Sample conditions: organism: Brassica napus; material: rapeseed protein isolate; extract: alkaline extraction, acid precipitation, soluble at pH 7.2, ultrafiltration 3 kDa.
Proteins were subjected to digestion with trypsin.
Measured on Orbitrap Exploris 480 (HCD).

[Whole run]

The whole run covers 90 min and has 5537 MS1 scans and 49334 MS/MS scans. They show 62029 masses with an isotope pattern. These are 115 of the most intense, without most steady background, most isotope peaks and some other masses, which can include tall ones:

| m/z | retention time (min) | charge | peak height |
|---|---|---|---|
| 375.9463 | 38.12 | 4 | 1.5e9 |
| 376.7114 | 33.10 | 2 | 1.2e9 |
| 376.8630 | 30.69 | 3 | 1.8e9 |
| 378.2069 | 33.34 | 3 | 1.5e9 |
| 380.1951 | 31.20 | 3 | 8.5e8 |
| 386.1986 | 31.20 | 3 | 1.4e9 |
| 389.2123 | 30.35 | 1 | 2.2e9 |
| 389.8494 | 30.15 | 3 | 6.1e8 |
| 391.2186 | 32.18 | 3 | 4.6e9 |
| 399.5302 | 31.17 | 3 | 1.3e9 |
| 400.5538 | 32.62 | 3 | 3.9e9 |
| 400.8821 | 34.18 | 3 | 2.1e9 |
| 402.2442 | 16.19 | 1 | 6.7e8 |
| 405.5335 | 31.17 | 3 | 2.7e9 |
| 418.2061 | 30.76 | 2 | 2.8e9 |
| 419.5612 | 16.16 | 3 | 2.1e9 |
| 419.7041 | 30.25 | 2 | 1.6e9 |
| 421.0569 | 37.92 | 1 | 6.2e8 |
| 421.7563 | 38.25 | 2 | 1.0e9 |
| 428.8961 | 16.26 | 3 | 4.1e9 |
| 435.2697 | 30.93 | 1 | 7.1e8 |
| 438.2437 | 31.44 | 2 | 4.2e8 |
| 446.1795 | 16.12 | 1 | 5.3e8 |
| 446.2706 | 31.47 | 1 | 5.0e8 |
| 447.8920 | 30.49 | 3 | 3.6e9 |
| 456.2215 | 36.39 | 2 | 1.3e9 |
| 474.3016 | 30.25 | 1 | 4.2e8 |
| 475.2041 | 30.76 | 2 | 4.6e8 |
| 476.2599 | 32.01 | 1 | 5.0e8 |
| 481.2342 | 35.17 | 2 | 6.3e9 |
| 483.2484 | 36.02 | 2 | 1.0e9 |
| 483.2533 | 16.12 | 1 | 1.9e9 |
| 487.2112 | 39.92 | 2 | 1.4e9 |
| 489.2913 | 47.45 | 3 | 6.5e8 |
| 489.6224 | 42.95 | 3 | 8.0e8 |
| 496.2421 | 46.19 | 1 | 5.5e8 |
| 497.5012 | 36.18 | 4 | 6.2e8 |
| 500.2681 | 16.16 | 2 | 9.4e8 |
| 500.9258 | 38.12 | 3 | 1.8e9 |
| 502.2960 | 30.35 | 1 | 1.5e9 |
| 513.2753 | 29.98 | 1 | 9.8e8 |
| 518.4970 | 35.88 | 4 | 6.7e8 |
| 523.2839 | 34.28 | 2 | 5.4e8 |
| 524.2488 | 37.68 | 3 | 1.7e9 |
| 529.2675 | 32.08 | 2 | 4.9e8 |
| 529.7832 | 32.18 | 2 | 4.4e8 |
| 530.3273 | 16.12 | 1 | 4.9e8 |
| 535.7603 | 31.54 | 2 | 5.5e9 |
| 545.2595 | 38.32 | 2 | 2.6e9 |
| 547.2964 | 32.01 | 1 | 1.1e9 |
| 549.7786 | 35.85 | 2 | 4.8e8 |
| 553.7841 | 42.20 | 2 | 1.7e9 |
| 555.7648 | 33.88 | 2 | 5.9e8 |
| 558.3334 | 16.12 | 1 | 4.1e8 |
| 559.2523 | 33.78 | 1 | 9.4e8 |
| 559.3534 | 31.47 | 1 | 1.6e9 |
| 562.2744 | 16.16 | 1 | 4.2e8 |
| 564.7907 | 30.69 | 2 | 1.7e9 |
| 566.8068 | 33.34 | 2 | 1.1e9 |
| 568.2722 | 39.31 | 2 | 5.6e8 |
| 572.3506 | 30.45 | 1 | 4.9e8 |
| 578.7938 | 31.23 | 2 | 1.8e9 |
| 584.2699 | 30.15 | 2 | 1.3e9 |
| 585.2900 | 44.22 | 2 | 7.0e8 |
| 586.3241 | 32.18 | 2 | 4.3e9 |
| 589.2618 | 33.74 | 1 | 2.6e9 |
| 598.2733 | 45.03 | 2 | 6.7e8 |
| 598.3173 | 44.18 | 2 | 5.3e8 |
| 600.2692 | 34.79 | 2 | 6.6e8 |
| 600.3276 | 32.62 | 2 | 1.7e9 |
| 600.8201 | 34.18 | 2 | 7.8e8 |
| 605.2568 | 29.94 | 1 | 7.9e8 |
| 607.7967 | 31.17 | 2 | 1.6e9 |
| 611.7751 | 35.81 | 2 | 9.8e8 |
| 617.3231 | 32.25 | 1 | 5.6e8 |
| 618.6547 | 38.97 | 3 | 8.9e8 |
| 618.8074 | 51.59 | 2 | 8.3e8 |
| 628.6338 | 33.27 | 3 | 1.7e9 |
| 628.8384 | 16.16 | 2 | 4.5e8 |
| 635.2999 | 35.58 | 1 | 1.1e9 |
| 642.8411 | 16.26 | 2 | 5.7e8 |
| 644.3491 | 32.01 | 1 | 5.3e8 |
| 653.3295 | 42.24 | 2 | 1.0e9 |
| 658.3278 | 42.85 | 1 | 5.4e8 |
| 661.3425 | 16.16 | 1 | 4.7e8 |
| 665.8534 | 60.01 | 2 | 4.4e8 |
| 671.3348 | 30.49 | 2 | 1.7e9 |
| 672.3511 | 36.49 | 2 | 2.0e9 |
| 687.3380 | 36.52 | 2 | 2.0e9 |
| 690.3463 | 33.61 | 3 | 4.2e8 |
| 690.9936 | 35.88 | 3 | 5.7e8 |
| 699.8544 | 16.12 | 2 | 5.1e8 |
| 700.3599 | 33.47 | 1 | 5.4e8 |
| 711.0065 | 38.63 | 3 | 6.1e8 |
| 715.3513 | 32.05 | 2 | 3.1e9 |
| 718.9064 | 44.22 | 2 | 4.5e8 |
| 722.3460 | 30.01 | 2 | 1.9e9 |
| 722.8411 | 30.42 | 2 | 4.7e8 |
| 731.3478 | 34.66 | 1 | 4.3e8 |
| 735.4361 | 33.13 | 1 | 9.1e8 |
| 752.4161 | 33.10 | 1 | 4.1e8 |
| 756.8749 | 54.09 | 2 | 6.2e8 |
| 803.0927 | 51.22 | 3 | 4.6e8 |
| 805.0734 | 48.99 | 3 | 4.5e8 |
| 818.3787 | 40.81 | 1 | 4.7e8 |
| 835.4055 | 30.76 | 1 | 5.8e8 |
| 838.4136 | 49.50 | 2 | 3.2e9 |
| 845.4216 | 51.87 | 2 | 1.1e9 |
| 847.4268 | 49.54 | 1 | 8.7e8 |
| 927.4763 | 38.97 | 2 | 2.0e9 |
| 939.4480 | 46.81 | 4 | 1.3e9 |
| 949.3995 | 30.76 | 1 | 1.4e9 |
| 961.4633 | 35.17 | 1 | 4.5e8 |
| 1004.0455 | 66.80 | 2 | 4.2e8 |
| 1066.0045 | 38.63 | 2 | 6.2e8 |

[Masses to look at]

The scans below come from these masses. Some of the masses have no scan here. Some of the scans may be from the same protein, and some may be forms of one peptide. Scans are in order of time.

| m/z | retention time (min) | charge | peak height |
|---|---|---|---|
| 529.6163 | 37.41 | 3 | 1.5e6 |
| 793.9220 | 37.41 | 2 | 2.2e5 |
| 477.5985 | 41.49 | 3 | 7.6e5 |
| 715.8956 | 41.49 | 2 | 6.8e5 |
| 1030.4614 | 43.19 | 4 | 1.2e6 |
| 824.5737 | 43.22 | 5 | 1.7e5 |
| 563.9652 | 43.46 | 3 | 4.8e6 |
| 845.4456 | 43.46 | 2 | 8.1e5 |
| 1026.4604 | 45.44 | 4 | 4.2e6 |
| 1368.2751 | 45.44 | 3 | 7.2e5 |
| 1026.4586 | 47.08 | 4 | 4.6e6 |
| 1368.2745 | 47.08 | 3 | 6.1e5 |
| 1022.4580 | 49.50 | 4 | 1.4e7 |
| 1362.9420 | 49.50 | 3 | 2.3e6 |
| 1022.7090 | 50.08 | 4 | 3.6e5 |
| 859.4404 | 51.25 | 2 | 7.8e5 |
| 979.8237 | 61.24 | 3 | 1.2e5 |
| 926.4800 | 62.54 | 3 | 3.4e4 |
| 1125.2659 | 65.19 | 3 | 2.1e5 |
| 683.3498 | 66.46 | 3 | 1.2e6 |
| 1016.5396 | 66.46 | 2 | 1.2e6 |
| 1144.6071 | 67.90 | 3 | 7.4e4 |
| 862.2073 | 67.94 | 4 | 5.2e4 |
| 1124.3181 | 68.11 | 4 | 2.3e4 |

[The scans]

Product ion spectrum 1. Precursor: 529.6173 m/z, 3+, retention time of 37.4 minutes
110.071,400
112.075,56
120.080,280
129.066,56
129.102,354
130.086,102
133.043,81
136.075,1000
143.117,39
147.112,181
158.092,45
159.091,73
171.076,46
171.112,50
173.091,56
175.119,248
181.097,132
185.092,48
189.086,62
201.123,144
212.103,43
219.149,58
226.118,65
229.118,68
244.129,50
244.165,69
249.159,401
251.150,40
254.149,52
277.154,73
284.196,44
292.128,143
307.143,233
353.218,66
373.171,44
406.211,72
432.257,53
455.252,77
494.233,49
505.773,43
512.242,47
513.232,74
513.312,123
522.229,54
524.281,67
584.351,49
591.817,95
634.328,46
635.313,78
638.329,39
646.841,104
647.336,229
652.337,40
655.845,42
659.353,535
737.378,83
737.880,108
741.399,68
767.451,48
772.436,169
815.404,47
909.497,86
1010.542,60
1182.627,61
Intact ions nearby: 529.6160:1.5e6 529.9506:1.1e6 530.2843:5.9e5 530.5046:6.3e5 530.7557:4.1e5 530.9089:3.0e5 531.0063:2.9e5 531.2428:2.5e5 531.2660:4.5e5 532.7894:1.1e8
Interpretation: IYQTATHLPK[+27.9949]VC[+57.0215]K - 0.90
Peak assignments: y1 at 147.112; y2 at 307.143; y3 at 406.211; y5 at 659.353; y6 at 772.436; y7 at 909.497; y7^2 at 455.252; y8 at 1010.542; y8^2 at 505.773; y10 at 1182.627; y10^2 at 591.817; y11^2 at 655.845; y12^2 at 737.378; b2 at 277.154; b7 at 815.404; y1-H2O at 129.102; y1-NH3 at 130.086; y11-H2O^2 at 646.841; y11-NH3^2 at 647.336; a2 at 249.159; internal TA at 173.091; internal HL at 251.150; internal PK[+27.9949] at 254.149; internal YQ at 292.128; internal PK[+27.9949]V at 353.218; Imm-H at 110.071; Imm-C(cam) at 133.043; Imm-Y at 136.075; y12^2+i at 737.880

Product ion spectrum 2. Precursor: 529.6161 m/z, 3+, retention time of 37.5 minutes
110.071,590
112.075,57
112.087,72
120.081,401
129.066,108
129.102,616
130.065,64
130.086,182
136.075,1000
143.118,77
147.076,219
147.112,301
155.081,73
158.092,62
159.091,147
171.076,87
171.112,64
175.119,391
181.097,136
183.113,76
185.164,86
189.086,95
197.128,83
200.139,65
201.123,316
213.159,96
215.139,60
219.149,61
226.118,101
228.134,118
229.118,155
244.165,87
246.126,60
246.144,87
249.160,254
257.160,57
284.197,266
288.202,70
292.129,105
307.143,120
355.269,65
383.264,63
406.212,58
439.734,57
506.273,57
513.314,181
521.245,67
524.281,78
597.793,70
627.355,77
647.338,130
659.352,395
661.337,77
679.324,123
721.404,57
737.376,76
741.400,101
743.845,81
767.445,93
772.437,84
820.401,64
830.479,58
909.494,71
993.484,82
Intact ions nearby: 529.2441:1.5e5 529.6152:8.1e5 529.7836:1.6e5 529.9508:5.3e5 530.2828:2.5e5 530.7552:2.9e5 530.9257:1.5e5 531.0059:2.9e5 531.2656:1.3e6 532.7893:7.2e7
The same precursor as scan 1 and at about the same time. Shared peaks include that scan's y1, y2, y3, y5, y6, y7 and y12^2.
Interpretation: IYQTATHLPK[+27.9949]VC[+57.0215]K - 0.90
Peak assignments: y1 at 147.112; y2 at 307.143; y3 at 406.212; y5 at 659.352; y6 at 772.437; y7 at 909.494; y12^2 at 737.376; y1-H2O at 129.102; y1-NH3 at 130.086; y11-NH3^2 at 647.338; a2 at 249.160; Imm-H at 110.071; Imm-Y at 136.075

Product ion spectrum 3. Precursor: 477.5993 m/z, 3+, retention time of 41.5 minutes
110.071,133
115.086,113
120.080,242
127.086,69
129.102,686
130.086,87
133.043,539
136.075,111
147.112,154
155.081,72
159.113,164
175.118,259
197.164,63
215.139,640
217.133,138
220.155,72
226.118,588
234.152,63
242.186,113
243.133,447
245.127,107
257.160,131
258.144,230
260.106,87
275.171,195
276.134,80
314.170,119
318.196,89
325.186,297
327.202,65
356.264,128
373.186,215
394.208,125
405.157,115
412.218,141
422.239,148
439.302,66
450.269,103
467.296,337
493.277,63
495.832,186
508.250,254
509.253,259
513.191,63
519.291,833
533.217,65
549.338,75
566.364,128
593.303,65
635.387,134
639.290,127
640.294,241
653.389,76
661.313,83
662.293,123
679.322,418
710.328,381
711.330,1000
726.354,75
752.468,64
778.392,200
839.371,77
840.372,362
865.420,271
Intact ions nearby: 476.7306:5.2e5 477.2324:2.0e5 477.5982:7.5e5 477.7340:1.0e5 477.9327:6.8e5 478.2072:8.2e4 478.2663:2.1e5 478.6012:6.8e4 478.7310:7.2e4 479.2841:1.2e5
Interpretation: KIPQVSVC[+57.0215]PFQK - 0.99
Peak assignments: y1 at 147.112; y2 at 275.171; y3 at 422.239; y4 at 519.291; y5 at 679.322; y6 at 778.392; y7 at 865.420; b2 at 242.186; b4 at 467.296; b4^2 at 234.152; b5 at 566.364; b6^2 at 327.202; b7 at 752.468; y1-H2O at 129.102; y1-NH3 at 130.086; y2-H2O at 257.160; y2-NH3 at 258.144; y5-NH3 at 662.293; b4-NH3 at 450.269; b5-NH3 at 549.338; b6-H2O at 635.387; b6-H2O^2 at 318.196; a4 at 439.302; internal PQV at 325.186; internal PFQ at 373.186; internal C[+57.0215]PF at 405.157; internal PQVS at 412.218; internal C[+57.0215]PFQ at 533.217; Imm-F at 120.080; Imm-C(cam) at 133.043

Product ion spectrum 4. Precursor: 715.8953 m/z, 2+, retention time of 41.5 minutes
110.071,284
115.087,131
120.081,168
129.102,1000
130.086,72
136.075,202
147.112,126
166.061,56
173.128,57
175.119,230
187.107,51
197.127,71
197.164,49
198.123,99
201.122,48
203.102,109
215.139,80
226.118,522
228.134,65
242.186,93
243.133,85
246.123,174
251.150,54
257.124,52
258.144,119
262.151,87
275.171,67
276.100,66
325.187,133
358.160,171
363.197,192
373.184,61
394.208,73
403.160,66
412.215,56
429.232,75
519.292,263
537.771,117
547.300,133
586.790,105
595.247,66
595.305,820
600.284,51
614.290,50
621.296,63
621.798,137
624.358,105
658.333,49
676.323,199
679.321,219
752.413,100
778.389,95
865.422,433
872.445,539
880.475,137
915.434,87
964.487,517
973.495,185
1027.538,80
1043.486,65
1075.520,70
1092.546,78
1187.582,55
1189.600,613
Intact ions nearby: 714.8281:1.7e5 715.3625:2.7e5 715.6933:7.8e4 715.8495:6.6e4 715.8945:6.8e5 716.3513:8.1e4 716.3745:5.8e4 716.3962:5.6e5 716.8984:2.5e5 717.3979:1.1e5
Same neutral mass as scan 3, at another charge and at about the same time. Shared peaks include scan 3's b2, y1, y2, y4, y5, y6 and y7.
Interpretation: KIPQVSVC[+57.0215]PFQK - 0.99
Peak assignments: y1 at 147.112; y2 at 275.171; y4 at 519.292; y5 at 679.321; y6 at 778.389; y7 at 865.422; y8 at 964.487; y9 at 1092.546; y10 at 1189.600; y10^2 at 595.305; b2 at 242.186; y1-H2O at 129.102; y1-NH3 at 130.086; y2-NH3 at 258.144; y9-NH3 at 1075.520; y9-H2O^2 at 537.771; y10-NH3^2 at 586.790; internal PQV at 325.187; internal PFQ at 373.184; internal PQVS at 412.215; Imm-F at 120.081

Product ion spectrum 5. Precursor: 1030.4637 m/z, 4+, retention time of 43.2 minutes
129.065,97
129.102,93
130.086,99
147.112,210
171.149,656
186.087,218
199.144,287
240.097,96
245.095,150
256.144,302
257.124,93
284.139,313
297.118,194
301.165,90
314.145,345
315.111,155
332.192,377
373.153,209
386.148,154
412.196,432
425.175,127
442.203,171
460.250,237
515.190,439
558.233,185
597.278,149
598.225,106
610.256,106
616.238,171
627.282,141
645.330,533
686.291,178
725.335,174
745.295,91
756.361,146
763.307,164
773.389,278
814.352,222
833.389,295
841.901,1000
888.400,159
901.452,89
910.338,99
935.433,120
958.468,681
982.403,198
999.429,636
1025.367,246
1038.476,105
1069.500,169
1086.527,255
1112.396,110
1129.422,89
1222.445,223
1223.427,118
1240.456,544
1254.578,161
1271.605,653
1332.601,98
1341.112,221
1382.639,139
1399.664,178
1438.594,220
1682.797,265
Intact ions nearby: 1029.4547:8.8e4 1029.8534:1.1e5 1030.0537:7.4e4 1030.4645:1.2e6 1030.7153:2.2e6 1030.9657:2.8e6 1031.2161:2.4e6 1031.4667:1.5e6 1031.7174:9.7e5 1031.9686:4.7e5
Interpretation: VVPGC[+57.0215]AETFM[+15.9949]DSQPM[+15.9949]QGQQQGQPWQGQQGQQGQQGQK - 0.90
Peak assignments: y1 at 147.112; y3 at 332.192; y4 at 460.250; y6 at 645.330; y7 at 773.389; y8 at 901.452; y9 at 958.468; y10 at 1086.527; y12 at 1271.605; y13 at 1399.664; y15 at 1682.797; y15^2 at 841.901; y24^2 at 1341.112; b2 at 199.144; b13 at 1438.594; y1-H2O at 129.102; y1-NH3 at 130.086; y7-NH3 at 756.361; y10-NH3 at 1069.500; y12-NH3 at 1254.578; y13-NH3 at 1382.639; y15-NH3^2 at 833.389; y24-NH3^2 at 1332.601; a2 at 171.149; internal QG at 186.087; internal PM[+15.9949] at 245.095; internal PW-CO at 256.144; internal QQ at 257.124; internal PW at 284.139; internal QGQ at 314.145; internal PGC[+57.0215] at 315.111; internal QPM[+15.9949] at 373.153; internal PGC[+57.0215]A at 386.148; internal QPW at 412.196; internal QGQQ at 442.203; internal PGC[+57.0215]AE at 515.190; internal PM[+15.9949]QGQ at 558.233; internal PWQGQ at 597.278; internal PGC[+57.0215]AET at 616.238; internal PM[+15.9949]QGQQ at 686.291; internal PWQGQQ at 725.335

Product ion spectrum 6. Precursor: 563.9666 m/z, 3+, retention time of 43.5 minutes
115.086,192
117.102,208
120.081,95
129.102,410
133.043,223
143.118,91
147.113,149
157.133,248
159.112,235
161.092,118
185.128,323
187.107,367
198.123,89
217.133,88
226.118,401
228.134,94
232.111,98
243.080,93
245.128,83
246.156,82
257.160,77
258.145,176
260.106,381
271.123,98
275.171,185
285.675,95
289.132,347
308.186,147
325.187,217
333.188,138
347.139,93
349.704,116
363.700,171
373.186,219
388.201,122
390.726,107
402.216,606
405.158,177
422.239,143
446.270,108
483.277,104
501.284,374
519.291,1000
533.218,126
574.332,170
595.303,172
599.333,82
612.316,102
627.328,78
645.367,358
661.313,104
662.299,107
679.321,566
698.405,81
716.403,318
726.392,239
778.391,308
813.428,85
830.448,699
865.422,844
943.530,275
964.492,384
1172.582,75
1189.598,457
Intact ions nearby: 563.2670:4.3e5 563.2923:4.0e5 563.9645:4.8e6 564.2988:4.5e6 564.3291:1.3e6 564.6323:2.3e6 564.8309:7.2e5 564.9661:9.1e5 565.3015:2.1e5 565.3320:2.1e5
Compared with scan 3, this peptide measures about 259.10 Da heavier. The peaks in common include that scan's y1, y2, y3, y4, y5, y6 and y7. Moved by the same mass, divided by the ion's charge: scan 3's b2 to 501.284 (b4 here), b4 to 726.392 (b6 here), b4^2 to 363.700 (b6^2 here).
Interpretation: VC[+57.0215]KIPQVSVC[+57.0215]PFQK - 0.99
Peak assignments: y1 at 147.113; y2 at 275.171; y3 at 422.239; y4 at 519.291; y5 at 679.321; y6 at 778.391; y7 at 865.422; y8 at 964.492; y10 at 1189.598; y10^2 at 595.303; b2 at 260.106; b3 at 388.201; b4 at 501.284; b6 at 726.392; b6^2 at 363.700; y1-H2O at 129.102; y2-H2O at 257.160; y2-NH3 at 258.145; y5-NH3 at 662.299; y10-NH3 at 1172.582; b4-H2O at 483.277; a2 at 232.111; a6 at 698.405; internal VS-CO at 159.112; internal VS at 187.107; internal PQ-CO at 198.123; internal PF-CO at 217.133; internal PQ at 226.118; internal QV at 228.134; internal PF at 245.128; internal C[+57.0215]K at 289.132; internal PQV at 325.187; internal SVC[+57.0215] at 347.139; internal PFQ at 373.186; internal C[+57.0215]KI at 402.216; internal C[+57.0215]PF at 405.158; internal C[+57.0215]PFQ at 533.218; Imm-F at 120.081; Imm-C(cam) at 133.043
Probable co-eluting peptide: ALINAAQLSAR (2+, m/z 564.33): b2 at 185.128; y2 at 246.156; y3 at 333.188; y4 at 446.270; y5 at 574.332; y6 at 645.367; y7 at 716.403; y8 at 830.448; y9 at 943.530

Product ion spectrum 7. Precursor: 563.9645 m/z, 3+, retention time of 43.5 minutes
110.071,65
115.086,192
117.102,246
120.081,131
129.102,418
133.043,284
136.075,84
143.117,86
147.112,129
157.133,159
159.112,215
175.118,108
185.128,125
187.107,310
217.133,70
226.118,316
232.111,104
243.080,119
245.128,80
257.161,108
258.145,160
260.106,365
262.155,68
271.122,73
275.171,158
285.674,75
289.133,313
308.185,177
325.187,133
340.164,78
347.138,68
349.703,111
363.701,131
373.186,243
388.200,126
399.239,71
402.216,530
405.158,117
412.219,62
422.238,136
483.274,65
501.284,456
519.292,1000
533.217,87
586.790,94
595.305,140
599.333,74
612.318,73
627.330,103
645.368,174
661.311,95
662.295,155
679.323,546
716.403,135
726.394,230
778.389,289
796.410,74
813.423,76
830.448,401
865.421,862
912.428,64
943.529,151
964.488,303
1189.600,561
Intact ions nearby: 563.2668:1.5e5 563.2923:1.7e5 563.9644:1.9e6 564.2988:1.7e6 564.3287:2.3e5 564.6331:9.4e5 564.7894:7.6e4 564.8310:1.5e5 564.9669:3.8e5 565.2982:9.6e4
Same precursor as scan 6 and at about the same time. The peaks in common include that scan's y3, y4, y5, y6, y7, y8, y10 and y10^2.
Interpretation: VC[+57.0215]KIPQVSVC[+57.0215]PFQK - 0.99
Peak assignments: y1 at 147.112; y2 at 275.171; y3 at 422.238; y4 at 519.292; y5 at 679.323; y5^2 at 340.164; y6 at 778.389; y7 at 865.421; y8 at 964.488; y10 at 1189.600; y10^2 at 595.305; b2 at 260.106; b3 at 388.200; b4 at 501.284; b6 at 726.394; b6^2 at 363.701; y1-H2O at 129.102; y2-H2O at 257.161; y2-NH3 at 258.145; y5-NH3 at 662.295; y10-NH3^2 at 586.790; b4-H2O at 483.274; a2 at 232.111; internal VS-CO at 159.112; internal VS at 187.107; internal PF-CO at 217.133; internal PQ at 226.118; internal PF at 245.128; internal C[+57.0215]K at 289.133; internal PQV at 325.187; internal SVC[+57.0215] at 347.138; internal PFQ at 373.186; internal C[+57.0215]KI at 402.216; internal C[+57.0215]PF at 405.158; internal PQVS at 412.219; internal C[+57.0215]PFQ at 533.217; Imm-F at 120.081; Imm-C(cam) at 133.043
Probable co-eluting peptide: ALINAAQLSAR (2+, m/z 564.33): y1 at 175.118; b2 at 185.128; y6 at 645.368; y7 at 716.403; y8 at 830.448; y9 at 943.529

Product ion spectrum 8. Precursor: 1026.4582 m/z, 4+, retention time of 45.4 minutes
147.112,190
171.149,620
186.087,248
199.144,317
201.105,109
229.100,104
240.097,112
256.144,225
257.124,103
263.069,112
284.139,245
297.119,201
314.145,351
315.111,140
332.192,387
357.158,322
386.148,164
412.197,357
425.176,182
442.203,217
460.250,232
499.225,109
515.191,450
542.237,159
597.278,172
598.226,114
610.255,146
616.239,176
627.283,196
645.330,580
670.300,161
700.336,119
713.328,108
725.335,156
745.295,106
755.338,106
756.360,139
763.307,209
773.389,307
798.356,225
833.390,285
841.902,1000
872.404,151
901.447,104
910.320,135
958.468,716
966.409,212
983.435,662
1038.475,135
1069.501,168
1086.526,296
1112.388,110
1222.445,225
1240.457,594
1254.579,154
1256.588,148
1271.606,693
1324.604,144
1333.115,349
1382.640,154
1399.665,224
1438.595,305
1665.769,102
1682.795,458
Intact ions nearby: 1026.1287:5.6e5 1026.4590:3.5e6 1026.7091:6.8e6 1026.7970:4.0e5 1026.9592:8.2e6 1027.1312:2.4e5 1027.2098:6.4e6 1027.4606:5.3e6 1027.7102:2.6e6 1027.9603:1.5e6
Compared with scan 5, this peptide measures about 16.02 Da lighter. Recurring here: scan 5's y7, y8, y9, y10, y12, y13, y15 and y15^2. Moved by the same mass, divided by the ion's charge: scan 5's y24^2 to 1333.115.
Interpretation: VVPGC[+57.0215]AETFM[+15.9949]DSQPMQGQQQGQPWQGQQGQQGQQGQK - 0.90
Peak assignments: y1 at 147.112; y3 at 332.192; y4 at 460.250; y6 at 645.330; y7 at 773.389; y8 at 901.447; y9 at 958.468; y10 at 1086.526; y12 at 1271.606; y13 at 1399.665; y13^2 at 700.336; y15 at 1682.795; y15^2 at 841.902; y24^2 at 1333.115; b2 at 199.144; b7 at 713.328; b13 at 1438.595; y7-NH3 at 756.360; y10-NH3 at 1069.501; y12-NH3 at 1254.579; y13-NH3 at 1382.640; y15-NH3 at 1665.769; y15-NH3^2 at 833.390; y24-NH3^2 at 1324.604; a2 at 171.149; internal QG at 186.087; internal PM-CO at 201.105; internal PM at 229.100; internal PW-CO at 256.144; internal QQ at 257.124; internal M[+15.9949]D at 263.069; internal PW at 284.139; internal QGQ at 314.145; internal PGC[+57.0215] at 315.111; internal QPM at 357.158; internal PGC[+57.0215]A at 386.148; internal QPW at 412.197; internal QGQQ at 442.203; internal PGC[+57.0215]AE at 515.191; internal PMQGQ at 542.237; internal PWQGQ at 597.278; internal PGC[+57.0215]AET at 616.239; internal PMQGQQ at 670.300; internal PWQGQQ at 725.335

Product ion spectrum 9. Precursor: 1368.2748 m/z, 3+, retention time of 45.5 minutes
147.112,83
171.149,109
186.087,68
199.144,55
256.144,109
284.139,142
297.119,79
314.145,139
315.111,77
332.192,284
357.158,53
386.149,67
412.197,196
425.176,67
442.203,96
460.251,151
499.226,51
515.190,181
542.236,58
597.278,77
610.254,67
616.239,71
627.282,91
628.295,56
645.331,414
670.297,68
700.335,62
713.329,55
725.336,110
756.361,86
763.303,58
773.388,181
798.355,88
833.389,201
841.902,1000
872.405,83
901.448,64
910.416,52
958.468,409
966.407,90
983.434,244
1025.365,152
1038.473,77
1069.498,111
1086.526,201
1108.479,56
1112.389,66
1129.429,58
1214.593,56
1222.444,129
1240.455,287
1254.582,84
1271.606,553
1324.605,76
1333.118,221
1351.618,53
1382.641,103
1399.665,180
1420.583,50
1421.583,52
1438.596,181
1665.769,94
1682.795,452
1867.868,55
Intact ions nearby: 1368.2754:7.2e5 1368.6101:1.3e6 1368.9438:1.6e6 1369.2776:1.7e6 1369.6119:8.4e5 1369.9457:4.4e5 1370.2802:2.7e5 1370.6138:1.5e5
Same neutral mass as scan 8, in a different charge state and at about the same time. Shared peaks include that scan's y9, y10, y12, y13, y13^2, y15, y15^2 and y24^2.
Interpretation: VVPGC[+57.0215]AETFM[+15.9949]DSQPMQGQQQGQPWQGQQGQQGQQGQK - 0.90
Peak assignments: y1 at 147.112; y3 at 332.192; y4 at 460.251; y6 at 645.331; y7 at 773.388; y8 at 901.448; y9 at 958.468; y10 at 1086.526; y11 at 1214.593; y12 at 1271.606; y13 at 1399.665; y13^2 at 700.335; y15 at 1682.795; y15^2 at 841.902; y17 at 1867.868; y24^2 at 1333.118; b2 at 199.144; b7 at 713.329; b10 at 1108.479; b13 at 1438.596; y7-NH3 at 756.361; y10-NH3 at 1069.498; y12-NH3 at 1254.582; y13-NH3 at 1382.641; y15-NH3 at 1665.769; y15-NH3^2 at 833.389; y24-NH3^2 at 1324.605; b13-H2O at 1420.583; a2 at 171.149; internal QG at 186.087; internal PW-CO at 256.144; internal PW at 284.139; internal QGQ at 314.145; internal PGC[+57.0215] at 315.111; internal QPM at 357.158; internal PGC[+57.0215]A at 386.149; internal QPW at 412.197; internal QGQQ at 442.203; internal PGC[+57.0215]AE at 515.190; internal PMQGQ at 542.236; internal PWQGQ at 597.278; internal PGC[+57.0215]AET at 616.239; internal PMQGQQ at 670.297; internal PWQGQQ at 725.336; b13-H2O+i at 1421.583

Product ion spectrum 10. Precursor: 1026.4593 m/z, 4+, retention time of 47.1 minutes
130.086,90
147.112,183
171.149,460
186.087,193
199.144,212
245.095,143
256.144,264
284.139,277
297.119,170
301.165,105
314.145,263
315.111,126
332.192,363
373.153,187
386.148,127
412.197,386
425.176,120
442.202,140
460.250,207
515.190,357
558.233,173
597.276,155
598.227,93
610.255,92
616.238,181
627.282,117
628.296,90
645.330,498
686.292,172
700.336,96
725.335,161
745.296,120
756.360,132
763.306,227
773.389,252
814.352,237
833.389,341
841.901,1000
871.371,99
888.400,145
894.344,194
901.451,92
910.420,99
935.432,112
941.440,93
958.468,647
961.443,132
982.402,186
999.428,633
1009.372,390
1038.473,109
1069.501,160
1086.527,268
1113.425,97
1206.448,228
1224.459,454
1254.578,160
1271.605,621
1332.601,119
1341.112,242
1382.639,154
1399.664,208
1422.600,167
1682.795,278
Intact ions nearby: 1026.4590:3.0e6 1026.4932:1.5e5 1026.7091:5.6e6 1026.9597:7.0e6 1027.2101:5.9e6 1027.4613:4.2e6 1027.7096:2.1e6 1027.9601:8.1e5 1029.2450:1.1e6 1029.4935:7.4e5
Same precursor as scan 8, but 2 min later. A modification may sit on another residue here, which would move the fragments between the two sites. Recurring here: scan 8's y8, y9, y10, y12, y13, y13^2, y15 and y15^2.
Interpretation: VVPGC[+57.0215]AETFMDSQPM[+15.9949]QGQQQGQPWQGQQGQQGQQGQK - 0.85
Peak assignments: y1 at 147.112; y3 at 332.192; y4 at 460.250; y6 at 645.330; y7 at 773.389; y8 at 901.451; y9 at 958.468; y10 at 1086.527; y12 at 1271.605; y13 at 1399.664; y13^2 at 700.336; y15 at 1682.795; y15^2 at 841.901; y24^2 at 1341.112; b2 at 199.144; b9 at 961.443; b13 at 1422.600; y1-NH3 at 130.086; y7-NH3 at 756.360; y9-NH3 at 941.440; y10-NH3 at 1069.501; y12-NH3 at 1254.578; y13-NH3 at 1382.639; y15-NH3^2 at 833.389; y24-NH3^2 at 1332.601; a2 at 171.149; internal QG at 186.087; internal PM[+15.9949] at 245.095; internal PW-CO at 256.144; internal PW at 284.139; internal QGQ at 314.145; internal PGC[+57.0215] at 315.111; internal QPM[+15.9949] at 373.153; internal PGC[+57.0215]A at 386.148; internal QPW at 412.197; internal QGQQ at 442.202; internal PGC[+57.0215]AE at 515.190; internal PM[+15.9949]QGQ at 558.233; internal PWQGQ at 597.276; internal PGC[+57.0215]AET at 616.238; internal PM[+15.9949]QGQQ at 686.292; internal PWQGQQ at 725.335

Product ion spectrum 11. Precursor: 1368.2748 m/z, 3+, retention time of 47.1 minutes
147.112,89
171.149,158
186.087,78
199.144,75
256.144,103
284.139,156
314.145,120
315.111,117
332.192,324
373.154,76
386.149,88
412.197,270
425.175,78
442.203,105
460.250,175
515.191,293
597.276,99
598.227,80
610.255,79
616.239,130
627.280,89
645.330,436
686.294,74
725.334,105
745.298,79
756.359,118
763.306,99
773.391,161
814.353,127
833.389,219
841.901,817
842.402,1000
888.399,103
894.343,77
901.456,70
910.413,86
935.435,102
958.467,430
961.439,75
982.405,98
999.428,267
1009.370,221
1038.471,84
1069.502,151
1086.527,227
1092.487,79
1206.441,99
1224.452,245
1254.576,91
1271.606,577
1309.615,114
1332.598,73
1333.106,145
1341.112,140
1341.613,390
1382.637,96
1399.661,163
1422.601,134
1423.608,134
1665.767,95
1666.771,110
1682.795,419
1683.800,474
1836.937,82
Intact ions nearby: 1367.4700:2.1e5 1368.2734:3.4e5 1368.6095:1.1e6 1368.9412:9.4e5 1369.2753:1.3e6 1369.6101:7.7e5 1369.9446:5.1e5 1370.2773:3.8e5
Same precursor as scan 9, but 2 min later. A modification may sit on another residue here, which would move the fragments between the two sites. Recurring here: scan 9's y6, y7, y9, y10, y12, y13, y15 and y15^2.
Interpretation: VVPGC[+57.0215]AETFMDSQPM[+15.9949]QGQQQGQPWQGQQGQQGQQGQK - 0.90
Peak assignments: y1 at 147.112; y3 at 332.192; y4 at 460.250; y6 at 645.330; y7 at 773.391; y9 at 958.467; y10 at 1086.527; y12 at 1271.606; y13 at 1399.661; y15 at 1682.795; y15^2 at 841.901; y24^2 at 1341.112; b2 at 199.144; b9 at 961.439; b10 at 1092.487; b13 at 1422.601; y7-NH3 at 756.359; y10-NH3 at 1069.502; y12-NH3 at 1254.576; y13-NH3 at 1382.637; y15-NH3 at 1665.767; y15-NH3^2 at 833.389; y24-NH3^2 at 1332.598; a2 at 171.149; internal QG at 186.087; internal PW-CO at 256.144; internal PW at 284.139; internal QGQ at 314.145; internal PGC[+57.0215] at 315.111; internal QPM[+15.9949] at 373.154; internal PGC[+57.0215]A at 386.149; internal QPW at 412.197; internal QGQQ at 442.203; internal PGC[+57.0215]AE at 515.191; internal PWQGQ at 597.276; internal PGC[+57.0215]AET at 616.239; internal PM[+15.9949]QGQQ at 686.294; internal PWQGQQ at 725.334; y15^2+i at 842.402; y24-NH3^2+i at 1333.106; y24^2+i at 1341.613; b13+i at 1423.608; y15-NH3+i at 1666.771; y15+i at 1683.800

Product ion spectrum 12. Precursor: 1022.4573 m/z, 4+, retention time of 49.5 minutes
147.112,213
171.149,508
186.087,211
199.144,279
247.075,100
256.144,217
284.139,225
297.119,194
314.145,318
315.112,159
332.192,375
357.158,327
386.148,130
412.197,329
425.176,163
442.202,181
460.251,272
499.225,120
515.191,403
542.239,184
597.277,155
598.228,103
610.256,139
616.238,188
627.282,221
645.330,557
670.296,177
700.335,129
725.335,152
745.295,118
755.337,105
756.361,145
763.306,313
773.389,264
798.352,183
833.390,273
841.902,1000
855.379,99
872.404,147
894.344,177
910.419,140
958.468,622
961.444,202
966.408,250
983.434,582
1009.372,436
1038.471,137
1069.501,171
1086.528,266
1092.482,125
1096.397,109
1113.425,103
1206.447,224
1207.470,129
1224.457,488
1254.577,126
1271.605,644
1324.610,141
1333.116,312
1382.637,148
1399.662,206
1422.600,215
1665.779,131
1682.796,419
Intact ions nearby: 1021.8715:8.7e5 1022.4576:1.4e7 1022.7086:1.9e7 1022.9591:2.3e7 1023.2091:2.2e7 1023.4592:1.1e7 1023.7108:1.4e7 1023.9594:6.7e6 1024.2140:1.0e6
Compared with scan 9, the neutral mass is about 16.00 Da lighter. Recurring here: scan 9's y9, y10, y12, y13, y13^2, y15, y15^2 and y24^2. Shifted by that mass: scan 9's b10 to 1092.482, b13 to 1422.600.
Interpretation: VVPGC[+57.0215]AETFMDSQPMQGQQQGQPWQGQQGQQGQQGQK - 0.90
Peak assignments: y1 at 147.112; y3 at 332.192; y4 at 460.251; y6 at 645.330; y7 at 773.389; y9 at 958.468; y10 at 1086.528; y12 at 1271.605; y13 at 1399.662; y13^2 at 700.335; y15 at 1682.796; y15^2 at 841.902; y24^2 at 1333.116; b2 at 199.144; b9 at 961.444; b10 at 1092.482; b13 at 1422.600; y7-NH3 at 756.361; y10-NH3 at 1069.501; y12-NH3 at 1254.577; y13-NH3 at 1382.637; y15-NH3 at 1665.779; y15-NH3^2 at 833.390; y24-NH3^2 at 1324.610; a2 at 171.149; internal QG at 186.087; internal MD at 247.075; internal PW-CO at 256.144; internal PW at 284.139; internal QGQ at 314.145; internal PGC[+57.0215] at 315.112; internal QPM at 357.158; internal PGC[+57.0215]A at 386.148; internal QPW at 412.197; internal QGQQ at 442.202; internal PGC[+57.0215]AE at 515.191; internal PMQGQ at 542.239; internal PWQGQ at 597.277; internal PGC[+57.0215]AET at 616.238; internal PMQGQQ at 670.296; internal PWQGQQ at 725.335

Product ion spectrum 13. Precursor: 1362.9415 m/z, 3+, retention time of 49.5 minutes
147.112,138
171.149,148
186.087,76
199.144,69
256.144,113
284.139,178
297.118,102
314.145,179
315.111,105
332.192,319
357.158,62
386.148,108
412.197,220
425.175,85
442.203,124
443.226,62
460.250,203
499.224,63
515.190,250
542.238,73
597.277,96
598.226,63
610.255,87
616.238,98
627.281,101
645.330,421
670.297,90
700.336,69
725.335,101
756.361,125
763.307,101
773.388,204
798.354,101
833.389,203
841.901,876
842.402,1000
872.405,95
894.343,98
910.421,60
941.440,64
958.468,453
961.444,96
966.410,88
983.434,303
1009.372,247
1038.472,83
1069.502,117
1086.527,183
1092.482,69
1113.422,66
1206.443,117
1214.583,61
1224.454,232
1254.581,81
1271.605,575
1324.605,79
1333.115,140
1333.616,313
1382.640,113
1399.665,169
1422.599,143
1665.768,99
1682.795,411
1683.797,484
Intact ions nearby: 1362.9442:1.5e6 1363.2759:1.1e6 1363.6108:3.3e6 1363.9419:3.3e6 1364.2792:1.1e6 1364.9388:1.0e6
The same neutral mass as scan 12, in a different charge state and at about the same time. Recurring here: scan 12's y9, y10, y12, y13, y13^2, y15, y15^2 and y24^2.
Interpretation: VVPGC[+57.0215]AETFMDSQPMQGQQQGQPWQGQQGQQGQQGQK - 0.90
Peak assignments: y1 at 147.112; y3 at 332.192; y4 at 460.250; y6 at 645.330; y7 at 773.388; y9 at 958.468; y10 at 1086.527; y11 at 1214.583; y12 at 1271.605; y13 at 1399.665; y13^2 at 700.336; y15 at 1682.795; y15^2 at 841.901; y24^2 at 1333.115; b2 at 199.144; b9 at 961.444; b10 at 1092.482; b13 at 1422.599; y4-NH3 at 443.226; y7-NH3 at 756.361; y9-NH3 at 941.440; y10-NH3 at 1069.502; y12-NH3 at 1254.581; y13-NH3 at 1382.640; y15-NH3 at 1665.768; y15-NH3^2 at 833.389; y24-NH3^2 at 1324.605; a2 at 171.149; internal QG at 186.087; internal PW-CO at 256.144; internal PW at 284.139; internal QGQ at 314.145; internal PGC[+57.0215] at 315.111; internal QPM at 357.158; internal PGC[+57.0215]A at 386.148; internal QPW at 412.197; internal QGQQ at 442.203; internal PGC[+57.0215]AE at 515.190; internal PMQGQ at 542.238; internal PWQGQ at 597.277; internal PGC[+57.0215]AET at 616.238; internal PMQGQQ at 670.297; internal PWQGQQ at 725.335; y15^2+i at 842.402; y24^2+i at 1333.616; y15+i at 1683.797

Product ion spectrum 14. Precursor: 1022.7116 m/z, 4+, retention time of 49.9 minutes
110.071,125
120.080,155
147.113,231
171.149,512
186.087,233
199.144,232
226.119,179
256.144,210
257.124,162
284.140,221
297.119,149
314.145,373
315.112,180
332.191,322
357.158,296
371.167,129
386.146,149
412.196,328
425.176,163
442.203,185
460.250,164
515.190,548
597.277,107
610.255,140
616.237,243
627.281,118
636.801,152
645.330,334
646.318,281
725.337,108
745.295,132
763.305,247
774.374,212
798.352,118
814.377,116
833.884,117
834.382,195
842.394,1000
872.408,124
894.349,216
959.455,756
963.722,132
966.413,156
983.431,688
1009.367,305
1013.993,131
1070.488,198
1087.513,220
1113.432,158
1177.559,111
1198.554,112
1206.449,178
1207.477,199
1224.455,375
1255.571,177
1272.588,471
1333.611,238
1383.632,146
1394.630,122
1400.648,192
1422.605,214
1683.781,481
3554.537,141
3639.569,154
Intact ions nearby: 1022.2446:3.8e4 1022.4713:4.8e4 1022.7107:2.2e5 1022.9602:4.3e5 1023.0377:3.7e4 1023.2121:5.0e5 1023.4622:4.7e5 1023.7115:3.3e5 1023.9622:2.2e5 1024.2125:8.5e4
Compared with scan 13, this peptide measures about 1.01 Da heavier. Shared peaks include that scan's b2, b13, y1, y3, y4 and y6. Shifted by that mass, divided by the ion's charge: that scan's y15 to 1683.781, y15^2 to 842.394, y24^2 to 1333.611.
Interpretation: VVPGC[+57.0215]AETFMDSQPMQGQQQGQPWQGQQGQQ[+0.9840]GQQGQK - 0.55; alternatively VVPGC[+57.0215]AETFMDSQPMQGQQQGQPWQGQQGQQGQ[+0.9840]QGQK - 0.30
Peak assignments (first sequence): y1 at 147.113; y3 at 332.191; y4 at 460.250; y6 at 645.330; y7 at 774.374; y9 at 959.455; y10 at 1087.513; y12 at 1272.588; y12^2 at 636.801; y13 at 1400.648; y15 at 1683.781; y15^2 at 842.394; y24^2 at 1333.611; b2 at 199.144; b8 at 814.377; b13 at 1422.605; y10-NH3 at 1070.488; y11-NH3 at 1198.554; y12-NH3 at 1255.571; y13-NH3 at 1383.632; y15-NH3^2 at 833.884; a2 at 171.149; internal QG at 186.087; internal QP at 226.119; internal PW-CO at 256.144; internal QQ at 257.124; internal PW at 284.140; internal QGQ at 314.145; internal PGC[+57.0215] at 315.112; internal QPM at 357.158; internal GQQG at 371.167; internal PGC[+57.0215]A at 386.146; internal QPW at 412.196; internal QGQQ at 442.203; internal PGC[+57.0215]AE at 515.190; internal PWQGQ at 597.277; internal PGC[+57.0215]AET at 616.237; internal PWQGQQ at 725.337; Imm-F at 120.080; y15-NH3^2+i at 834.382

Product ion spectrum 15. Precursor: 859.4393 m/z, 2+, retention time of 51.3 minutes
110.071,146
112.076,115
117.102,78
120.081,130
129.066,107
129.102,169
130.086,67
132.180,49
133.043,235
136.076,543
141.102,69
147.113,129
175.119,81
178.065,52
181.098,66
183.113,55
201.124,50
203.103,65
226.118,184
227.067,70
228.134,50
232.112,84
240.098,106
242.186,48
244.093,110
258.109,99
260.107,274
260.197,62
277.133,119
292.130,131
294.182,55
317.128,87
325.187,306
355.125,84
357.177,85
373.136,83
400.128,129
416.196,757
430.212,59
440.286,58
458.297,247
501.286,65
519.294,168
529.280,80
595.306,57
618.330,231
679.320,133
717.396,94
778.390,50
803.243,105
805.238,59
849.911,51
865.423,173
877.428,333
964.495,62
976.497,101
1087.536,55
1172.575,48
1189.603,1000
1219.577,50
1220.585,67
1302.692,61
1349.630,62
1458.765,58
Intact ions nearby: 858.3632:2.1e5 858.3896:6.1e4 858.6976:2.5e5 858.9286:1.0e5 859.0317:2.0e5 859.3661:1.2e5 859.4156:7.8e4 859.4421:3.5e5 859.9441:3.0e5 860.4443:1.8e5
Against scan 6, this peptide measures about 27.99 Da heavier. Shared peaks include scan 6's y1, y4, y5, y6, y7, y8, y10 and y10^2. Shifted by that mass: scan 6's b3 to 416.196, b4 to 529.280.
Interpretation: VC[+57.0215]K[+27.9949]IPQVSVC[+57.0215]PFQK - 0.90
Peak assignments: y1 at 147.113; y4 at 519.294; y5 at 679.320; y6 at 778.390; y7 at 865.423; y8 at 964.495; y10 at 1189.603; y10^2 at 595.306; y11 at 1302.692; y12 at 1458.765; b2 at 260.107; b3 at 416.196; b4 at 529.280; y1-H2O at 129.102; y1-NH3 at 130.086; y4-H2O at 501.286; y10-NH3 at 1172.575; a2 at 232.112; internal PQV at 325.187; internal C[+57.0215]K[+27.9949]I at 430.212; Imm-F at 120.081; Imm-C(cam) at 133.043

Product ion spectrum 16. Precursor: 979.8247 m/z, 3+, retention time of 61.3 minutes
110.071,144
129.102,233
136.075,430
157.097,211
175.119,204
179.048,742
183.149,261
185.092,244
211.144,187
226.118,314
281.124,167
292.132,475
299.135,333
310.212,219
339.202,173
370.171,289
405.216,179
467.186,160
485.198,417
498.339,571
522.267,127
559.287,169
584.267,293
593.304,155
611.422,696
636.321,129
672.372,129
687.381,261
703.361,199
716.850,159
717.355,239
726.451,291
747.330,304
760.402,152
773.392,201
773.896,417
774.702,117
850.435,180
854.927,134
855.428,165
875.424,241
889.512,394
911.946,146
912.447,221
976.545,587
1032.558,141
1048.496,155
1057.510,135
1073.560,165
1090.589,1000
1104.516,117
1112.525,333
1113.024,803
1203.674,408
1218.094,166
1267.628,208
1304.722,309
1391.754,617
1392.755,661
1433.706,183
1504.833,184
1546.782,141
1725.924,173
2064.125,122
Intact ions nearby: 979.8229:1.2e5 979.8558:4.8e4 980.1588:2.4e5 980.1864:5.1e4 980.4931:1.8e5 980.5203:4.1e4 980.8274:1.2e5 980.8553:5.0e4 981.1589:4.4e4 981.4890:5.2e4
Interpretation: HGDVIAITAGSSHWIYNTGDQPLVIIC[+57.0215] - 0.90
Peak assignments: y1 at 179.048; y2 at 292.132; y3 at 405.216; b5 at 522.267; b6 at 593.304; b14^2 at 716.850; b15^2 at 773.392; b16^2 at 854.927; b17^2 at 911.946; b20^2 at 1048.496; b21^2 at 1112.525; y19-NH3^2 at 1057.510; Imm-H at 110.071; Imm-Y at 136.075; b14^2+i at 717.355; b16^2+i at 855.428; b17^2+i at 912.447; b21^2+i at 1113.024

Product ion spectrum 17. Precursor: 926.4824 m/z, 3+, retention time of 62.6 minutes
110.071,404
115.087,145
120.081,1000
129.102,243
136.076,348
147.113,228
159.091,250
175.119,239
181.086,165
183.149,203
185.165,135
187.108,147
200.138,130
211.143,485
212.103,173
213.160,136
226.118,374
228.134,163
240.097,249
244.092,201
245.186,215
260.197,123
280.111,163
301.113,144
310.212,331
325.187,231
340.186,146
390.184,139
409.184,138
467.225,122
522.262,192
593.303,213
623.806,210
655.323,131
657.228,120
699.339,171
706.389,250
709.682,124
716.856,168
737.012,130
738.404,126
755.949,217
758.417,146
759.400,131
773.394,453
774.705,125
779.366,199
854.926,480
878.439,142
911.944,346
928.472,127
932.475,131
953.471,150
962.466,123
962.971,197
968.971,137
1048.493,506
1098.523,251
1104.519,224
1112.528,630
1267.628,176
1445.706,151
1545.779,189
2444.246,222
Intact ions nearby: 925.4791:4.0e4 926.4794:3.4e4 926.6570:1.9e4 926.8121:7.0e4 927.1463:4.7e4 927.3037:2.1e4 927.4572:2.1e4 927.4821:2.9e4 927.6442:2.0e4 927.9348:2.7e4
Compared with scan 16, this peptide measures about 160.03 Da lighter. Recurring here: that scan's b5, b6, b14^2, b15^2, b16^2, b17^2, b20^2 and b21^2. Moved by the same mass: that scan's y3 to 245.186 (y2 here).
Interpretation: HGDVIAITAGSSHWIYNTGDQPLVII - 0.99
Peak assignments: y2 at 245.186; b4 at 409.184; b5 at 522.262; b6 at 593.303; b7 at 706.389; b13^2 at 623.806; b14^2 at 716.856; b15 at 1545.779; b15^2 at 773.394; b16^2 at 854.926; b17^2 at 911.944; b18^2 at 962.466; b20^2 at 1048.493; b21^2 at 1112.528; b18-H2O^2 at 953.471; internal GDQ at 301.113; internal PLV at 310.212; Imm-H at 110.071; Imm-Y at 136.076; Imm-W at 159.091; b18^2+i at 962.971

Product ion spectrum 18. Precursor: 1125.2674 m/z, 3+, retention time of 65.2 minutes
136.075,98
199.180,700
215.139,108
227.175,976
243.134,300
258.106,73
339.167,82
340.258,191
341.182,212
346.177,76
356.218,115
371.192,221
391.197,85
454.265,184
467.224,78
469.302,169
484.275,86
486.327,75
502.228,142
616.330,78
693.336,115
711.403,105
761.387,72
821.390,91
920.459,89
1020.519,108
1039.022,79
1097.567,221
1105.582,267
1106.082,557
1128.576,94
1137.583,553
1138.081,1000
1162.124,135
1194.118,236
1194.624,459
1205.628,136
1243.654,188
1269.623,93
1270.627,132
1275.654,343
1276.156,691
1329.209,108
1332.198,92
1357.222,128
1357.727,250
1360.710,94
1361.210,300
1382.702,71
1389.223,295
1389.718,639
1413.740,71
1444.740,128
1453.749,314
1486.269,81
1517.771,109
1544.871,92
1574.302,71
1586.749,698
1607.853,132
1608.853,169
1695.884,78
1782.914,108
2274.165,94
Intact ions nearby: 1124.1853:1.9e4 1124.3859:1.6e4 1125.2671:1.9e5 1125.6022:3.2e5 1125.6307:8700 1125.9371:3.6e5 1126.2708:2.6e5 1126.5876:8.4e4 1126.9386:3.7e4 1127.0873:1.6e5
Interpretation: LIIEQGGLYLPTFFSSPKISYVVQGM[+15.9949]GISGR - 0.99
Peak assignments: y7 at 693.336; y8 at 821.390; y9 at 920.459; y12 at 1269.623; y13 at 1382.702; y15 at 1607.853; y21 at 2274.165; y21^2 at 1137.583; y22^2 at 1194.118; y23^2 at 1275.654; y24^2 at 1332.198; y25^2 at 1360.710; y26^2 at 1389.223; y28^2 at 1517.771; y29^2 at 1574.302; b2 at 227.175; b3 at 340.258; b4 at 469.302; b7 at 711.403; y12-CH4SO at 1205.628; y21-CH4SO^2 at 1105.582; y21-H2O^2 at 1128.576; y22-CH4SO^2 at 1162.124; y23-CH4SO^2 at 1243.654; y26-CH4SO^2 at 1357.222; y27-NH3^2 at 1444.740; a2 at 199.180; internal PTF at 346.177; internal IIE at 356.218; internal IEQ at 371.192; internal GGLY at 391.197; internal IIEQ at 484.275; Imm-Y at 136.075; y21-CH4SO^2+i at 1106.082; y21^2+i at 1138.081; y22^2+i at 1194.624; y12+i at 1270.627; y23^2+i at 1276.156; y26-CH4SO^2+i at 1357.727; y26^2+i at 1389.718; y15+i at 1608.853

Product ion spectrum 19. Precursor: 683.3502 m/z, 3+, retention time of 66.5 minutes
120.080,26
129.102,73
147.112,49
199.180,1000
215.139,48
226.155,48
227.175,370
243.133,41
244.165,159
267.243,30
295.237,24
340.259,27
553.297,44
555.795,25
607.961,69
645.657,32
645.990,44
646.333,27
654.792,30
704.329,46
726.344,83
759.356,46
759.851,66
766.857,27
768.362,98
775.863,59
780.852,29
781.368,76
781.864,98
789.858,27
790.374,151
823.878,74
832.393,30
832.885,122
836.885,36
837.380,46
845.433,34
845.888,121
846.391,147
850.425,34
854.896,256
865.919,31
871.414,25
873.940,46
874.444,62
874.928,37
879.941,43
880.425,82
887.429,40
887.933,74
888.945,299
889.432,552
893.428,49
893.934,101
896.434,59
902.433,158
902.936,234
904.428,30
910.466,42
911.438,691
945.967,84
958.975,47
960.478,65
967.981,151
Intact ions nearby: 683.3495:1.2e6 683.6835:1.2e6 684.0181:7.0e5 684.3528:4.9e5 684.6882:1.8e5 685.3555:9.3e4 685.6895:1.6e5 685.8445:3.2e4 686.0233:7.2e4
Interpretation: unassigned

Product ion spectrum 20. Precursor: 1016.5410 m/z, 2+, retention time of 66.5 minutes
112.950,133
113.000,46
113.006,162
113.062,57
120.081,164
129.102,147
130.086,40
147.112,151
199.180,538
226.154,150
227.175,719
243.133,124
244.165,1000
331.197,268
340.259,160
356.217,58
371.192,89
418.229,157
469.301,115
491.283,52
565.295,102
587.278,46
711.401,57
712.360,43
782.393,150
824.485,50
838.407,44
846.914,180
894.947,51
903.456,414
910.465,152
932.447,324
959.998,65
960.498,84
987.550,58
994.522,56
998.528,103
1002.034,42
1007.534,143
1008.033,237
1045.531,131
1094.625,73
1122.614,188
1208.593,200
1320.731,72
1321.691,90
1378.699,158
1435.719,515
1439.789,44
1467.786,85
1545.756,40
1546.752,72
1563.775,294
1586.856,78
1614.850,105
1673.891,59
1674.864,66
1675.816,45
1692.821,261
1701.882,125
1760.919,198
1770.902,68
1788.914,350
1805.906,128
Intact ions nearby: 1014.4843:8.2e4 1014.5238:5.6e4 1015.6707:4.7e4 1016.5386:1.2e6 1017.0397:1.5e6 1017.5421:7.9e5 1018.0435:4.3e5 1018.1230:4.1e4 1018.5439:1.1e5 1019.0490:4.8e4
Interpretation: unassigned

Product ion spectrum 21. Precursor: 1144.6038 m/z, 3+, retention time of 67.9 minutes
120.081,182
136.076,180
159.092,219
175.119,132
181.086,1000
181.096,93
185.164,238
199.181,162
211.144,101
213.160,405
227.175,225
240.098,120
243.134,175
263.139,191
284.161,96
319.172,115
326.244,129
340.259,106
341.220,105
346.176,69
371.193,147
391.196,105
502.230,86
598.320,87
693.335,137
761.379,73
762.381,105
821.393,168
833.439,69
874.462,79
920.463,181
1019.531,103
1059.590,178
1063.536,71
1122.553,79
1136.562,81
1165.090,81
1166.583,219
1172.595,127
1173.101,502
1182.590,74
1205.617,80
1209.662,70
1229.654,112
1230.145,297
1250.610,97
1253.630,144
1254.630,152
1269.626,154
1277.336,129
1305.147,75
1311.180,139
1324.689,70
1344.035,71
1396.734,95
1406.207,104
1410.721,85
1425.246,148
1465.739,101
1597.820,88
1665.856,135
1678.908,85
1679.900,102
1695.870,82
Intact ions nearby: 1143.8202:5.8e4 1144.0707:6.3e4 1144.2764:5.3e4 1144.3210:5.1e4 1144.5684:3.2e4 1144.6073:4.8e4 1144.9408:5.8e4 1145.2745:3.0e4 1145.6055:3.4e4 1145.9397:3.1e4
Interpretation: LIIEQGGLYLPTFFSSPK[+58.0055]ISYVVQGM[+15.9949]GISGR - 0.40
Peak assignments: y1 at 175.119; y3 at 319.172; y7 at 693.335; y8 at 821.393; y9 at 920.463; y10 at 1019.531; y11 at 1182.590; y12 at 1269.626; y15 at 1665.856; y15^2 at 833.439; y21^2 at 1166.583; b2 at 227.175; b3 at 340.259; b15 at 1679.900; a2 at 199.181; internal PTF at 346.176; internal IEQ at 371.193; internal GGLY at 391.196; Imm-F at 120.081; Imm-Y at 136.076

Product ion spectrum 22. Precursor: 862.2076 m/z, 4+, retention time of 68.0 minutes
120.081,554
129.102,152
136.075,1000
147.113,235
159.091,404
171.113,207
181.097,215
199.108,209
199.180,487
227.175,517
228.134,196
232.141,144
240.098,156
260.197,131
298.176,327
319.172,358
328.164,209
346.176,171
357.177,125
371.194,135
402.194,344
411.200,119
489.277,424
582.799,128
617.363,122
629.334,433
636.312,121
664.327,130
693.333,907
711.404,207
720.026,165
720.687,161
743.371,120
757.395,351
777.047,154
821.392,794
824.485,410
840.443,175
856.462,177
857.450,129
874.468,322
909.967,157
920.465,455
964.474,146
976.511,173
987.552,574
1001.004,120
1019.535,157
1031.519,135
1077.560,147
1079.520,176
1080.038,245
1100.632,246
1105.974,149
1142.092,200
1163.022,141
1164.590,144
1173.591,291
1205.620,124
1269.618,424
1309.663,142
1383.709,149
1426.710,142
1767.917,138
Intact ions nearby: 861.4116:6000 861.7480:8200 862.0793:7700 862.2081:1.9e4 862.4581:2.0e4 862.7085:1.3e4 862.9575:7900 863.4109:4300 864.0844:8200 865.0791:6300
Compared with scan 18, the neutral mass is about 72.02 Da heavier. Recurring here: that scan's b2, b7, y7, y8, y9 and y12. Moved by the same mass, divided by the ion's charge: scan 18's y21^2 to 1173.591.
Interpretation: LIIEQGGLYLPTFFSSPK[+72.0211]ISYVVQGM[+15.9949]GISGR - 0.75
Peak assignments: y2 at 232.141; y3 at 319.172; y5 at 489.277; y6 at 636.312; y7 at 693.333; y8 at 821.392; y8^2 at 411.200; y9 at 920.465; y10 at 1019.535; y12 at 1269.618; y15^2 at 840.443; y18^2 at 1001.004; y21^2 at 1173.591; b2 at 227.175; b7 at 711.404; b8 at 824.485; b9 at 987.552; b10 at 1100.632; y7-CH4SO at 629.334; y8-CH4SO at 757.395; y8-H2O^2 at 402.194; y9-CH4SO at 856.462; y11-H2O at 1164.590; y11-H2O^2 at 582.799; b21-NH3^2 at 1205.620; a2 at 199.180; internal GL at 171.113; internal PT-H2O at 181.097; internal PT at 199.108; internal VQ at 228.134; internal PK[+72.0211] at 298.176; internal PTF-H2O at 328.164; internal PTF at 346.176; internal IEQ at 371.194; Imm-F at 120.081; Imm-Y at 136.075

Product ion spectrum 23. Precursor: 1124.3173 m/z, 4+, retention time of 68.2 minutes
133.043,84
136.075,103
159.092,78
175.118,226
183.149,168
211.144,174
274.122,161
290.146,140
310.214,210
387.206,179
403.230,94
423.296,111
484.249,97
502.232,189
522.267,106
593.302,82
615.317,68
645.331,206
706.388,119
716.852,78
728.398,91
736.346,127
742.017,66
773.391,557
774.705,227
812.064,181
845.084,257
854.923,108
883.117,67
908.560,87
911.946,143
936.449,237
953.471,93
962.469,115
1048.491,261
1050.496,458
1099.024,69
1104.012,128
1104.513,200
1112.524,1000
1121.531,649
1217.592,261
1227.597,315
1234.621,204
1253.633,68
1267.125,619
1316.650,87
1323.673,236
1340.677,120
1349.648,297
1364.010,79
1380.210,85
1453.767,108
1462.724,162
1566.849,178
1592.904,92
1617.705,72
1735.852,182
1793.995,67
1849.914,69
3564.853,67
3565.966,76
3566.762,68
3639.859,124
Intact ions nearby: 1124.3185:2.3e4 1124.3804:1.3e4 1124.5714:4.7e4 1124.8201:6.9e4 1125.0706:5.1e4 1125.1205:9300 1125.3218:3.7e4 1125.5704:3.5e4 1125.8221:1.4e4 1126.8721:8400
Compared with scan 16, this peptide measures about 1556.79 Da heavier. Recurring here: scan 16's b5, b6, b14^2, b16^2, b17^2, b20^2 and b21^2. Shifted by that mass: scan 16's y1 to 1735.852 (y14 here).
Interpretation: HGDVIAITAGSSHWIYNTGDQPLVIIC[+57.0215]LLDIANYQNQLDR - 0.99
Peak assignments: y1 at 175.118; y2 at 290.146; y3 at 403.230; y5 at 645.331; y6 at 773.391; y7 at 936.449; y8 at 1050.496; y9 at 1121.531; y10 at 1234.621; y11 at 1349.648; y12 at 1462.724; y14 at 1735.852; b5 at 522.267; b6 at 593.302; b7 at 706.388; b14^2 at 716.852; b16^2 at 854.923; b17^2 at 911.946; b18^2 at 962.469; b20^2 at 1048.491; b21^2 at 1112.524; b21^3 at 742.017; b23^2 at 1217.592; b23^3 at 812.064; b24^2 at 1267.125; b24^3 at 845.084; b25^2 at 1323.673; b26^2 at 1380.210; y9-NH3 at 1104.513; b18-H2O^2 at 953.471; b21-NH3^2 at 1104.012; internal PL-CO at 183.149; internal PL at 211.144; internal IC[+57.0215] at 274.122; internal PLV at 310.214; internal IIC[+57.0215] at 387.206; internal PLVI at 423.296; internal QNQL at 484.249; internal C[+57.0215]LLD at 502.232; Imm-C(cam) at 133.043; Imm-Y at 136.075; Imm-W at 159.092

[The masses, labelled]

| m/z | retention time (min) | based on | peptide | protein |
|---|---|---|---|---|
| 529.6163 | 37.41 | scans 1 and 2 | IYQTATHLPK[+27.9949]VC[+57.0215]K | NAPB |
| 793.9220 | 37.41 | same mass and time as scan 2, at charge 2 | IYQTATHLPK[+27.9949]VC[+57.0215]K | NAPB |
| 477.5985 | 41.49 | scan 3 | KIPQVSVC[+57.0215]PFQK | NAPB |
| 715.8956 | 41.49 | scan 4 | KIPQVSVC[+57.0215]PFQK | NAPB |
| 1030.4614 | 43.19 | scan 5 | VVPGC[+57.0215]AETFM[+15.9949]DSQPM[+15.9949]QGQQQGQPWQGQQGQQGQQGQK | a variant or close relative of CRU1 |
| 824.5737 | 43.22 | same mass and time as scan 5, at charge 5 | VVPGC[+57.0215]AETFM[+15.9949]DSQPM[+15.9949]QGQQQGQPWQGQQGQQGQQGQK | a variant or close relative of CRU1 |
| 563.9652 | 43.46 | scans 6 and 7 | VC[+57.0215]KIPQVSVC[+57.0215]PFQK | NAPB |
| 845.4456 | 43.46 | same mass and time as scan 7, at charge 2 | VC[+57.0215]KIPQVSVC[+57.0215]PFQK | NAPB |
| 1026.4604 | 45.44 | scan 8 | VVPGC[+57.0215]AETFM[+15.9949]DSQPMQGQQQGQPWQGQQGQQGQQGQK | a variant or close relative of CRU1 |
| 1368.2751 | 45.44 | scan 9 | VVPGC[+57.0215]AETFM[+15.9949]DSQPMQGQQQGQPWQGQQGQQGQQGQK | a variant or close relative of CRU1 |
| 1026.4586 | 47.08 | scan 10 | VVPGC[+57.0215]AETFMDSQPM[+15.9949]QGQQQGQPWQGQQGQQGQQGQK | a variant or close relative of CRU1 |
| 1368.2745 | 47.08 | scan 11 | VVPGC[+57.0215]AETFMDSQPM[+15.9949]QGQQQGQPWQGQQGQQGQQGQK | a variant or close relative of CRU1 |
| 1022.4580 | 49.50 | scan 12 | VVPGC[+57.0215]AETFMDSQPMQGQQQGQPWQGQQGQQGQQGQK | a variant or close relative of CRU1 |
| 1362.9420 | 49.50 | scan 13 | VVPGC[+57.0215]AETFMDSQPMQGQQQGQPWQGQQGQQGQQGQK | a variant or close relative of CRU1 |
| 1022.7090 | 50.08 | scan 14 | VVPGC[+57.0215]AETFMDSQPMQGQQQGQPWQGQQGQQ[+0.9840]GQQGQK (site uncertain) | a variant or close relative of CRU1 |
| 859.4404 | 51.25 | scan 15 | VC[+57.0215]K[+27.9949]IPQVSVC[+57.0215]PFQK | NAPB |
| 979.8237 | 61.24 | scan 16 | HGDVIAITAGSSHWIYNTGDQPLVIIC[+57.0215] | a variant or close relative of CRU1 |
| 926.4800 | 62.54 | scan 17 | HGDVIAITAGSSHWIYNTGDQPLVII | a variant or close relative of CRU1 |
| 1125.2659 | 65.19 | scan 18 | LIIEQGGLYLPTFFSSPKISYVVQGM[+15.9949]GISGR | a variant or close relative of CRU1 |
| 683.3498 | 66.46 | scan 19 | unknown | - |
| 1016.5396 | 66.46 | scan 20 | unknown | - |
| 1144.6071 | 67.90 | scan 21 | LIIEQGGLYLPTFFSSPK[+58.0055]ISYVVQGM[+15.9949]GISGR (only a guess) | a variant or close relative of CRU1, if the peptide is right |
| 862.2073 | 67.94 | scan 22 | LIIEQGGLYLPTFFSSPK[+72.0211]ISYVVQGM[+15.9949]GISGR (uncertain) | a variant or close relative of CRU1, if the peptide is right |
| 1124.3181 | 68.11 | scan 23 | HGDVIAITAGSSHWIYNTGDQPLVIIC[+57.0215]LLDIANYQNQLDR | a variant or close relative of CRU1 |

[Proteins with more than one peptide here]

- Scans 1, 2, 3, 4, 6, 7 and 15: 3 peptides of Napin-B (NAPB, P27740). These scans cover residues 148-171 of its 178 residues.
- Scans 5, 8, 9, 10, 11, 12, 13, 14, 16, 17, 18 and 23: 5 peptides of Cruciferin CRU1 (CRU1, P33525) or of its close relatives. Scans 21 and 22 may belong here too.